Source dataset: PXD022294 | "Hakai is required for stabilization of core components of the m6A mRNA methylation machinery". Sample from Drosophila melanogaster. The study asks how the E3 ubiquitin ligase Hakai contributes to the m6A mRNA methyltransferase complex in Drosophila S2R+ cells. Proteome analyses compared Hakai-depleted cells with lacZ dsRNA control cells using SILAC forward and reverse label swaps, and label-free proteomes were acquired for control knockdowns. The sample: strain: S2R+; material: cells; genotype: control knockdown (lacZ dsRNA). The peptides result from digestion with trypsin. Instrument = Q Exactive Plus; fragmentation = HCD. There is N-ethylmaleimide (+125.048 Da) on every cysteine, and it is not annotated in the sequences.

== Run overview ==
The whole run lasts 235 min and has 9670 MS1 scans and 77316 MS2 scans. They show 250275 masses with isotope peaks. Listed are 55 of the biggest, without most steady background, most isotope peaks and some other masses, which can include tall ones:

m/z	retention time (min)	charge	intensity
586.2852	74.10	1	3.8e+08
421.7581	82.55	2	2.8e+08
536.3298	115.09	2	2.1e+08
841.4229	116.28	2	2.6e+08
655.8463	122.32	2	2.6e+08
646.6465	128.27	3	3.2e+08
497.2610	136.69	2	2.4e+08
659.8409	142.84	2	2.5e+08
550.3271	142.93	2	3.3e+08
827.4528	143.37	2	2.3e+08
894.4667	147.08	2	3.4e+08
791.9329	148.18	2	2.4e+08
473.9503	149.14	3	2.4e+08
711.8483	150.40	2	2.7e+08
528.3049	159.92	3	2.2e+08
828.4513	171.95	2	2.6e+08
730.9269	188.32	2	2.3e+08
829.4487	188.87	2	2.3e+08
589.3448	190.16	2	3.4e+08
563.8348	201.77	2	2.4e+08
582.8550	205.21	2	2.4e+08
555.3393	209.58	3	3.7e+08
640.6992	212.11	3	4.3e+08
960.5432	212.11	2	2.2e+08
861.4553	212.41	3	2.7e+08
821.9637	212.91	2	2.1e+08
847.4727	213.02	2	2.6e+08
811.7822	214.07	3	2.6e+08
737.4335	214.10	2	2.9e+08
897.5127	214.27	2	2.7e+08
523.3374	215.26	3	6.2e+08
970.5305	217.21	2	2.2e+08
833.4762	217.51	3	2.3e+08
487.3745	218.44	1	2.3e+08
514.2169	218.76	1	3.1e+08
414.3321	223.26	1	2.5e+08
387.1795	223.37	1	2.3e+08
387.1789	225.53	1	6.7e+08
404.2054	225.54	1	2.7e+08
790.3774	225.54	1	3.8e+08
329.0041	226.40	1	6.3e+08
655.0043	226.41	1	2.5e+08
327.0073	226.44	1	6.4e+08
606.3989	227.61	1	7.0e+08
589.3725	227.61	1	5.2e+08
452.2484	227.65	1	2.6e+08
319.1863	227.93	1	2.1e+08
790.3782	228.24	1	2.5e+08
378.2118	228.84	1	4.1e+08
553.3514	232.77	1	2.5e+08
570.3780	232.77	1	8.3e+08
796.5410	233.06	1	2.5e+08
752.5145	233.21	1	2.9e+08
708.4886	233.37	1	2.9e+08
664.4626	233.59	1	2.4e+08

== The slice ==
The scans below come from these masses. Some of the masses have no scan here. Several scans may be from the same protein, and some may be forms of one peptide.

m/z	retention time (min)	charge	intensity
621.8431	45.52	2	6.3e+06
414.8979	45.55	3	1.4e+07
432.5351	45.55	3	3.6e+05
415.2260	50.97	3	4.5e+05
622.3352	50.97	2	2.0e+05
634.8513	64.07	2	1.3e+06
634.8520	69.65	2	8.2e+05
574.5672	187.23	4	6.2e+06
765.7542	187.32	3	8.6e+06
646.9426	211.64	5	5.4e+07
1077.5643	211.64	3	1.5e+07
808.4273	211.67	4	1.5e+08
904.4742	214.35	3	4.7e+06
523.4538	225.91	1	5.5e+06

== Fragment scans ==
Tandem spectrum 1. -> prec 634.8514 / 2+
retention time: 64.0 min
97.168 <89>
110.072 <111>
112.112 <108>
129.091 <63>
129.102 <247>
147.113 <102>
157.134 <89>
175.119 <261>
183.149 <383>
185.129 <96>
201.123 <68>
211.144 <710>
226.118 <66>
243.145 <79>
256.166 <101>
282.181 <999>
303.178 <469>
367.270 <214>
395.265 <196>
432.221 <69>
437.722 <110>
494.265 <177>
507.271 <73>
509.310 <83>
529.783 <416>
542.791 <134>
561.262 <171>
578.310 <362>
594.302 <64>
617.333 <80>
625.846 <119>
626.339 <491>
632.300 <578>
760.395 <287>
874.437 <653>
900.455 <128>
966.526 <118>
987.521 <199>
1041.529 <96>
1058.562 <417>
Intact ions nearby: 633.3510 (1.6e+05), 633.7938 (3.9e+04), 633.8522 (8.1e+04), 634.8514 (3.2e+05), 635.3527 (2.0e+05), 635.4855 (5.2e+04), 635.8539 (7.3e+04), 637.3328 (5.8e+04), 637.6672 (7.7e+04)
Peak labels: a1 = 112.112, int AI-CO = 157.134, y1 = 175.119, a2 = 183.149, int AI = 185.129, b2 = 211.144, int NK = 243.145, int AAI = 256.166, b3 = 282.181, y2 = 303.178, a4 = 367.270, b4 = 395.265, y3 = 432.221, y7++ = 437.722, y8++ = 494.265, b5 = 509.310, y9++ = 529.783, y4 = 561.262, parent-H2O++ = 625.846, parent-NH3++ = 626.339, y5 = 632.300, y6 = 760.395, y7 = 874.437, b9 = 966.526, y8 = 987.521, y9-NH3 = 1041.529, y9 = 1058.562
Candidate: (+26.02)-LAAINKAEEQR
Confidence: 65%
Close rivals: none of these (35%)
Protein: Hypoxia up-regulated protein 1 (Grp170, O46067), if the peptide is right

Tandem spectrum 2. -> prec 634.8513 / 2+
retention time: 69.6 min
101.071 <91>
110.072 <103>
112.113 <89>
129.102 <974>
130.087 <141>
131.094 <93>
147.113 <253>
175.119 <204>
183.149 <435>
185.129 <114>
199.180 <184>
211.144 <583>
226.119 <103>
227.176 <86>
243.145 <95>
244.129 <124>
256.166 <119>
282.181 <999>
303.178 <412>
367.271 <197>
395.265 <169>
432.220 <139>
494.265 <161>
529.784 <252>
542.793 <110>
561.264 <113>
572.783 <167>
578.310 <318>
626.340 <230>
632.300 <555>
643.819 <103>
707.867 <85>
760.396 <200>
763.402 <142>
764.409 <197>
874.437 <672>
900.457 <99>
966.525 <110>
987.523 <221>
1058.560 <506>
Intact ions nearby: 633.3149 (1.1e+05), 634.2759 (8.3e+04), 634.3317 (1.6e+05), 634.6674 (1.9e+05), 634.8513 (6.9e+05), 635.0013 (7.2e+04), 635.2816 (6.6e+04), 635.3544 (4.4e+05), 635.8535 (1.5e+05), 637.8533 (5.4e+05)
Peak labels: imm(Q) = 101.071, a1 = 112.113, y1 = 175.119, a2 = 183.149, int AI = 185.129, b2 = 211.144, int NK = 243.145, int AAI = 256.166, b3 = 282.181, y2 = 303.178, a4 = 367.271, b4 = 395.265, y3 = 432.220, y8++ = 494.265, y9++ = 529.784, y4 = 561.264, parent-NH3++ = 626.340, y5 = 632.300, y6 = 760.396, y7 = 874.437, b9 = 966.525, y8 = 987.523, y9 = 1058.560
Candidate: (+26.02)-LAAINKAEEQR
Confidence: 65%
Close rivals: none of these (35%)
Protein: Hypoxia up-regulated protein 1 (Grp170, O46067), if the peptide is right

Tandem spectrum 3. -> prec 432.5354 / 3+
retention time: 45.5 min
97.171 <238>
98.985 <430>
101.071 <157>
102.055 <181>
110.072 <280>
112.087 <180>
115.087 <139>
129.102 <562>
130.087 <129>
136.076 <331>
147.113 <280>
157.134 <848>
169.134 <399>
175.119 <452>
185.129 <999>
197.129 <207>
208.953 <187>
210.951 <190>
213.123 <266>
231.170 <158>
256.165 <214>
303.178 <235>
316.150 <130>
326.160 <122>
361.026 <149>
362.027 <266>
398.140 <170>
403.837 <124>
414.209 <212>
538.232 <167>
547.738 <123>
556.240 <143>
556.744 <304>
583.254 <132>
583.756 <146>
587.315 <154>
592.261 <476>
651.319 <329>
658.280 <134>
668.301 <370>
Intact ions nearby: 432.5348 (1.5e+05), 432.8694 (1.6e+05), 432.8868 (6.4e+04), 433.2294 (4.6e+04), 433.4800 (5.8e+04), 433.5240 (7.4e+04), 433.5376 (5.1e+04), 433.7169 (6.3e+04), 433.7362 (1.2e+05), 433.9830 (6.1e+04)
Peak labels: imm(Q) = 101.071, imm(E) = 102.055, imm(R-NH3) = 112.087, a2 = 157.134, y1 = 175.119, b2 = 185.129, b3 = 256.165, y2 = 303.178, y3-H2O = 414.209, y9++ = 556.240
Candidate: LAAINKAEEQR with an iron(III) ion in place of three protons (+52.911 Da); the site is not settled
Confidence: 40%
Close rivals: none of these (60%)
Protein: Hypoxia up-regulated protein 1 (Grp170, O46067), if the peptide is right

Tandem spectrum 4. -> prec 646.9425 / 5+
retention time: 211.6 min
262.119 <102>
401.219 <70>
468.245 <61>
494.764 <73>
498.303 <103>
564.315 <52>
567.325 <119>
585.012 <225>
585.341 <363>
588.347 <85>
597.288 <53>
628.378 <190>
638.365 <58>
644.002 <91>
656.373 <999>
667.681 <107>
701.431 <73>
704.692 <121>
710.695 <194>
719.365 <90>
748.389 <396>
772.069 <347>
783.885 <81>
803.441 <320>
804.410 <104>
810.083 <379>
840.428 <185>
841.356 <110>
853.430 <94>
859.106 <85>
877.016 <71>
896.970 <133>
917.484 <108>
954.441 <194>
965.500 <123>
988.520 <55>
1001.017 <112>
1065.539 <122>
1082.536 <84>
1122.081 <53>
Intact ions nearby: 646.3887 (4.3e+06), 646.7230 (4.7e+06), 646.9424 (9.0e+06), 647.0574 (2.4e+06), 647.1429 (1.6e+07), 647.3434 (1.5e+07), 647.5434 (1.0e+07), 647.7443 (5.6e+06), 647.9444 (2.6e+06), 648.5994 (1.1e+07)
Peak labels: int FN = 262.119, y4 = 468.245, b9++ = 494.764, b4 = 498.303, b5-H2O = 567.325, b5 = 585.341, y5 = 597.288, a6 = 628.378, b6-H2O = 638.365, y16+++ = 644.002, b6 = 656.373, y17+++ = 667.681, y18+++ = 710.695, y12++ = 719.365, y19+++ = 748.389, y20+++ = 772.069, y13++ = 783.885, b7 = 803.441, y21+++ = 810.083, y14++ = 840.428, y7 = 841.356, y22+++ = 859.106, y15++ = 896.970, b8 = 917.484, y8 = 954.441, y16++ = 965.500, b9 = 988.520, y17++ = 1001.017, y18++ = 1065.539, y9 = 1082.536, y19++ = 1122.081
Candidate: VRLESAFNALEAHIIEVQQKLDEESYAK
Confidence: 99%
Protein: Hypoxia up-regulated protein 1 (Grp170, O46067)

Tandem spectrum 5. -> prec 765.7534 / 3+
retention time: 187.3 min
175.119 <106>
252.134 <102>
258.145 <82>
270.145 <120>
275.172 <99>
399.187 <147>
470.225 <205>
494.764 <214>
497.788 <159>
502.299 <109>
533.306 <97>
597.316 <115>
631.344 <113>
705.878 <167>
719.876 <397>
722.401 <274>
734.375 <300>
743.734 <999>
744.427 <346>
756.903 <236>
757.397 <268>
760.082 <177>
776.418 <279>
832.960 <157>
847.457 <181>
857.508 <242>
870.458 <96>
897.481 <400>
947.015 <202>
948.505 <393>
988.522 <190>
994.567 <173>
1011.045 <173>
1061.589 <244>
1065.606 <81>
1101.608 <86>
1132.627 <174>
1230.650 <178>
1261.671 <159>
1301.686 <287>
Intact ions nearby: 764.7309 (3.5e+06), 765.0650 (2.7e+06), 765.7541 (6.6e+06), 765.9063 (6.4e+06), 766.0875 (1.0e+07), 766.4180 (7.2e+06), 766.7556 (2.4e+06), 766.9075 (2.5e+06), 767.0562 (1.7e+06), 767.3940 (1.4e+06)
Relative to scan 4, the neutral mass is about 935.44 Da lighter. Shared peaks include that scan's b9 and b9++. Moved by the same mass, divided by the ion's charge: that scan's y16++ to 497.788 (y8++ here), y17++ to 533.306 (y9++ here).
Peak labels: y2-NH3 = 258.145, y2 = 275.172, b9++ = 494.764, y8++ = 497.788, y4 = 502.299, y9++ = 533.306, y5 = 631.344, b13++ = 719.876, y6 = 744.427, parent-NH3+++ = 760.082, b14++ = 776.418, b15++ = 832.960, y15-NH3++ = 847.457, y7 = 857.508, b16++ = 897.481, b17++ = 947.015, b9 = 988.522, y8 = 994.567, b18++ = 1011.045, y9 = 1065.606, b10 = 1101.608, b11 = 1230.650, b12 = 1301.686
Candidate: VRLESAFNALEAHIIEVQQK
Confidence: 99%
Protein: Hypoxia up-regulated protein 1 (Grp170, O46067)

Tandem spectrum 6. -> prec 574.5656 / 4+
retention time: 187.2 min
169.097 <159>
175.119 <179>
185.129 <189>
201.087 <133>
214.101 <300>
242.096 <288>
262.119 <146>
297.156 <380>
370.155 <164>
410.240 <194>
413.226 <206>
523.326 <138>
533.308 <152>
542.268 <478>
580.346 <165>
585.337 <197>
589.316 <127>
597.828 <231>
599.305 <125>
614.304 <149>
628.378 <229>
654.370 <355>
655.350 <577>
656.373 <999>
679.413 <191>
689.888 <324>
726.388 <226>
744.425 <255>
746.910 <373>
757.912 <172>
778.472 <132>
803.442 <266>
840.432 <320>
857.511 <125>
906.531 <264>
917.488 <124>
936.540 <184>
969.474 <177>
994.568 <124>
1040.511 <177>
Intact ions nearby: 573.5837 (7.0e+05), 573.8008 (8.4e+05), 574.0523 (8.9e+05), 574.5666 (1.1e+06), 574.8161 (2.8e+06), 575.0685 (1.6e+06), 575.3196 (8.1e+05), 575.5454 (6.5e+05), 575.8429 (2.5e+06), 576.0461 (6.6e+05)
The same neutral mass as scan 5, at another charge and at about the same time. Recurring here: scan 5's y6, y7, y8 and y9++.
Peak labels: y9++ = 533.308, b5 = 585.337, y10-NH3++ = 589.316, y10++ = 597.828, a6 = 628.378, y11++ = 654.370, b6 = 656.373, y12++ = 689.888, y6 = 744.425, y13++ = 746.910, b7 = 803.442, y7 = 857.511, b8 = 917.488, y8 = 994.568
Candidate: VRLESAFNALEAHIIEVQQK
Confidence: 99%
Protein: Hypoxia up-regulated protein 1 (Grp170, O46067)

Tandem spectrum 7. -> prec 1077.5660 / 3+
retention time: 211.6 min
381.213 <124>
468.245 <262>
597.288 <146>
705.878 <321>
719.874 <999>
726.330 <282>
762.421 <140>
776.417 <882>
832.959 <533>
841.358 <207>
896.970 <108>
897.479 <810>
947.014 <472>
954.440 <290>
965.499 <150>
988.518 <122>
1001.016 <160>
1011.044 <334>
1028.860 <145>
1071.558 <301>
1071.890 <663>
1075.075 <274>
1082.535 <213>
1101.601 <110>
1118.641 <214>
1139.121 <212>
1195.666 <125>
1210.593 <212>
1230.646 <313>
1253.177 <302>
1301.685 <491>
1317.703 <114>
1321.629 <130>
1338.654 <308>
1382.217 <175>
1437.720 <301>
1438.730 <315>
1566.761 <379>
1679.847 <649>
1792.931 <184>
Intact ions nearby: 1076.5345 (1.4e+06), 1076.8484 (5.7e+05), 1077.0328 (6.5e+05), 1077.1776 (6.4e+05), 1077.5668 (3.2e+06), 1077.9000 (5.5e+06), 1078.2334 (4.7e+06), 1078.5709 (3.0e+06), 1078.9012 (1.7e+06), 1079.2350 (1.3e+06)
The same neutral mass as scan 4, in a different charge state and at about the same time. Shared peaks include that scan's y4, y5, y7, y8, y9, y15++, y16++ and y17++.
Peak labels: y3 = 381.213, y4 = 468.245, y5 = 597.288, b13++ = 719.874, y6 = 726.330, b14++ = 776.417, b15++ = 832.959, y7 = 841.358, y15++ = 896.970, b16++ = 897.479, b17++ = 947.014, y8 = 954.440, y16++ = 965.499, b9 = 988.518, y17++ = 1001.016, b18++ = 1011.044, parent-H2O+++ = 1071.558, parent-NH3+++ = 1071.890, b19++ = 1075.075, y9 = 1082.535, b10 = 1101.601, b20++ = 1139.121, b21++ = 1195.666, y10 = 1210.593, b11 = 1230.646, b22++ = 1253.177, b12 = 1301.685, b23++ = 1317.703, y11-NH3 = 1321.629, y11 = 1338.654, b24++ = 1382.217, y12 = 1437.720, b13 = 1438.730, y13 = 1566.761, y14 = 1679.847, y15 = 1792.931
Candidate: VRLESAFNALEAHIIEVQQKLDEESYAK
Confidence: 99%
Protein: Hypoxia up-regulated protein 1 (Grp170, O46067)

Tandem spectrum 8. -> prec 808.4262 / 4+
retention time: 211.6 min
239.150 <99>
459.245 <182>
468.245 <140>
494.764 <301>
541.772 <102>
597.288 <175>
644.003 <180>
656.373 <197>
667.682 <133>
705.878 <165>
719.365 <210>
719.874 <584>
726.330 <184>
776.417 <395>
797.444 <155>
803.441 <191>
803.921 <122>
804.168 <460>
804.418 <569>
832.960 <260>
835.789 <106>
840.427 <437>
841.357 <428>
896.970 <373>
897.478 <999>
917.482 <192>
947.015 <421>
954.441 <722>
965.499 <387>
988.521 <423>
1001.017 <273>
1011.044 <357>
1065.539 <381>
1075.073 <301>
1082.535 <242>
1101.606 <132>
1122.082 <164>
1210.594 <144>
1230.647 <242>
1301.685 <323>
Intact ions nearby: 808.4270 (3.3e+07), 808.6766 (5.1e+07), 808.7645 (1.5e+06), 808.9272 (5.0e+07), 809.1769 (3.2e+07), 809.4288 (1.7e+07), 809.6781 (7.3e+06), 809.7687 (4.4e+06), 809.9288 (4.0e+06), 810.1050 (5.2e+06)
The same neutral mass as scan 4, in a different charge state and at about the same time. The peaks in common include scan 4's y14++, y15++, y16++, y16+++, y17++, y17+++, y18++ and y19++.
Peak labels: b2-NH3 = 239.150, b8++ = 459.245, y4 = 468.245, b9++ = 494.764, y9++ = 541.772, y5 = 597.288, y16+++ = 644.003, b6 = 656.373, y17+++ = 667.682, y12++ = 719.365, b13++ = 719.874, y6 = 726.330, b14++ = 776.417, b21+++ = 797.444, b7 = 803.441, parent-H2O++++ = 803.921, parent-NH3++++ = 804.168, parent-NH3++++ 13C = 804.418, b15++ = 832.960, b22+++ = 835.789, y14++ = 840.427, y7 = 841.357, y15++ = 896.970, b16++ = 897.478, b8 = 917.482, b17++ = 947.015, y8 = 954.441, y16++ = 965.499, b9 = 988.521, y17++ = 1001.017, b18++ = 1011.044, y18++ = 1065.539, b19++ = 1075.073, y9 = 1082.535, b10 = 1101.606, y19++ = 1122.082, y10 = 1210.594, b11 = 1230.647, b12 = 1301.685
Candidate: VRLESAFNALEAHIIEVQQKLDEESYAK
Confidence: 99%
Protein: Hypoxia up-regulated protein 1 (Grp170, O46067)

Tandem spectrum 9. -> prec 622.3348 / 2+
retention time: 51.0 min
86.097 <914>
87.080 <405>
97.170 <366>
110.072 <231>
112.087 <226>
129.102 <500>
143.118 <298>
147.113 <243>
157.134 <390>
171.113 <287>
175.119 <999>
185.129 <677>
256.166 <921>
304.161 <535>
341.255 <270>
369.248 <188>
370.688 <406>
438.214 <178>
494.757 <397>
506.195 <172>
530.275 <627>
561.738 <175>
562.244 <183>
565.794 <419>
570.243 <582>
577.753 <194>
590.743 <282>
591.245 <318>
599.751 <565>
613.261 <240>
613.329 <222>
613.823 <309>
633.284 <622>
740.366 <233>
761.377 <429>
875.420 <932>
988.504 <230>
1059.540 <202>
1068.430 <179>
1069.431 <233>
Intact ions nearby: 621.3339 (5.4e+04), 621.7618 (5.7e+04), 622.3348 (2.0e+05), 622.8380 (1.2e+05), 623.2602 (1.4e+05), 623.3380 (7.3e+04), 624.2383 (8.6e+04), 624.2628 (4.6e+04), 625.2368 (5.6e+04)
Peak labels: imm(L/I) = 86.097, imm(R-NH3) = 112.087, a2 = 157.134, y1 = 175.119, b2 = 185.129, b3 = 256.166, y2 = 304.161, a4 = 341.255, b4 = 369.248, y7++ = 438.214, y8++ = 494.757, y9++ = 530.275, y4 = 562.244, y10++ = 565.794, parent-H2O++ = 613.329, parent-NH3++ = 613.823, y5 = 633.284, y6 = 761.377, y7 = 875.420, y8 = 988.504, y9 = 1059.540
Candidate: LAAINKAEEQ(+0.98)R
Confidence: 99%
Protein: Hypoxia up-regulated protein 1 (Grp170, O46067)

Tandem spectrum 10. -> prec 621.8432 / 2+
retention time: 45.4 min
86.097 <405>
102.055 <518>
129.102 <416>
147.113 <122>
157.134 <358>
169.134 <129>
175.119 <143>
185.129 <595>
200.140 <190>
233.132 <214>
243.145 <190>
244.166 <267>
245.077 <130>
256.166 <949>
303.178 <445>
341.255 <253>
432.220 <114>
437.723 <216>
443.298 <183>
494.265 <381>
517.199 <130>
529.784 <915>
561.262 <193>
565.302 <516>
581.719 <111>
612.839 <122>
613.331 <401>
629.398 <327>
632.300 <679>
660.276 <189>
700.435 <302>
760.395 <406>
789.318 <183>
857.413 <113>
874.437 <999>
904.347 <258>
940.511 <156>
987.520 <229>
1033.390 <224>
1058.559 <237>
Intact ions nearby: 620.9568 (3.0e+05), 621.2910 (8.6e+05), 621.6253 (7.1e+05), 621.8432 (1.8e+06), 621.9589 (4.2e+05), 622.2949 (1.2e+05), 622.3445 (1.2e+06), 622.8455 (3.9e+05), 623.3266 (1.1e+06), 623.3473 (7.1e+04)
Compared with scan 9, this peptide measures about 0.98 Da lighter. The peaks in common include that scan's b2, b3 and y1. Shifted by that mass: that scan's y2 to 303.178, y4 to 561.262, y5 to 632.300, y6 to 760.395, y7 to 874.437.
Peak labels: imm(L/I) = 86.097, imm(E) = 102.055, a2 = 157.134, y1 = 175.119, b2 = 185.129, int KA = 200.140, int NK = 243.145, b3 = 256.166, y2 = 303.178, y3 = 432.220, y7++ = 437.723, y8++ = 494.265, y9++ = 529.784, y4 = 561.262, y10++ = 565.302, parent-H2O++ = 612.839, parent-NH3++ = 613.331, y5 = 632.300, y6 = 760.395, y7-NH3 = 857.413, y7 = 874.437, b9 = 940.511, y8 = 987.520, y9 = 1058.559
Candidate: LAAINKAEEQR
Confidence: 99%
Protein: Hypoxia up-regulated protein 1 (Grp170, O46067)
Likely also present: MRADGEEDEEASVAKPK, 3+, precursor 621.29. Ions: y1 = 147.113, y2 = 244.166, y4 = 443.298, y6 = 629.398, b6 = 660.276, y7 = 700.435, b7 = 789.318, b8 = 904.347, b9 = 1033.390

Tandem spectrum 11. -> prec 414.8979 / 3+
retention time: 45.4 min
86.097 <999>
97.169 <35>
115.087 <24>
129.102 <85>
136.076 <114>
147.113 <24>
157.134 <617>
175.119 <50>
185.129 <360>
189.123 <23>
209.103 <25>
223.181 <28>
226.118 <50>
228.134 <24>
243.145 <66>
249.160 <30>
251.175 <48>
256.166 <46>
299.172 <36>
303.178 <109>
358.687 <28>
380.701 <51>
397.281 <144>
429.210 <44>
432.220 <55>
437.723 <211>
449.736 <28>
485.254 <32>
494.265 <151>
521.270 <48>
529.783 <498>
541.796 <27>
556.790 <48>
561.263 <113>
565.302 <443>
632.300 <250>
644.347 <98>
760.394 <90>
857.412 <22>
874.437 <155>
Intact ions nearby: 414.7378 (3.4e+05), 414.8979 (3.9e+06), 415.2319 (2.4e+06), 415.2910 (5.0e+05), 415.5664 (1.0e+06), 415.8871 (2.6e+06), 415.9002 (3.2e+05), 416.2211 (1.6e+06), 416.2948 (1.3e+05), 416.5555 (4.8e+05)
The same neutral mass as scan 10, at another charge and at about the same time. Recurring here: that scan's y4, y5, y6, y7, y7++, y8++, y9++ and y10++.
Peak labels: imm(L/I) = 86.097, a2 = 157.134, y1 = 175.119, b2 = 185.129, int IN = 228.134, int NK = 243.145, b3 = 256.166, int AIN = 299.172, y2 = 303.178, y6++ = 380.701, y7-NH3++ = 429.210, y3 = 432.220, y7++ = 437.723, y8-H2O++ = 485.254, y8++ = 494.265, y9-NH3++ = 521.270, y9++ = 529.783, y10-NH3++ = 556.790, y4 = 561.263, y10++ = 565.302, y5 = 632.300, y6 = 760.394, y7-NH3 = 857.412, y7 = 874.437
Candidate: LAAINKAEEQR
Confidence: 99%
Protein: Hypoxia up-regulated protein 1 (Grp170, O46067)

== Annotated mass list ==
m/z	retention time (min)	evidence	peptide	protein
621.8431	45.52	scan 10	LAAINKAEEQR	Grp170
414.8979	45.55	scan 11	LAAINKAEEQR	Grp170
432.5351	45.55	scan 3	LAAINKAEEQR with an iron(III) ion in place of three protons (+52.911 Da) (unlocalised) (only a guess)	Grp170, if the peptide is right
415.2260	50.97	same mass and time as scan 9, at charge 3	LAAINKAEEQ(+0.98)R	Grp170
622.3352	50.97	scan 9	LAAINKAEEQ(+0.98)R	Grp170
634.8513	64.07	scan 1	(+26.02)-LAAINKAEEQR (uncertain)	Grp170, if the peptide is right
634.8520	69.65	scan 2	(+26.02)-LAAINKAEEQR (uncertain)	Grp170, if the peptide is right
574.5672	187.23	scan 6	VRLESAFNALEAHIIEVQQK	Grp170
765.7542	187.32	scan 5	VRLESAFNALEAHIIEVQQK	Grp170
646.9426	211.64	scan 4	VRLESAFNALEAHIIEVQQKLDEESYAK	Grp170
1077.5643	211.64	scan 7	VRLESAFNALEAHIIEVQQKLDEESYAK	Grp170
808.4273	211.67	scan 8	VRLESAFNALEAHIIEVQQKLDEESYAK	Grp170
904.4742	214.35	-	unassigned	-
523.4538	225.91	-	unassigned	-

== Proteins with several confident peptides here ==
- Scans 4, 5, 6, 7, 8, 9, 10 and 11: 3 peptides of Hypoxia up-regulated protein 1 (Grp170, O46067). These scans cover residues 661-699 of its 923 residues. Scans 1, 2 and 3 may belong here too.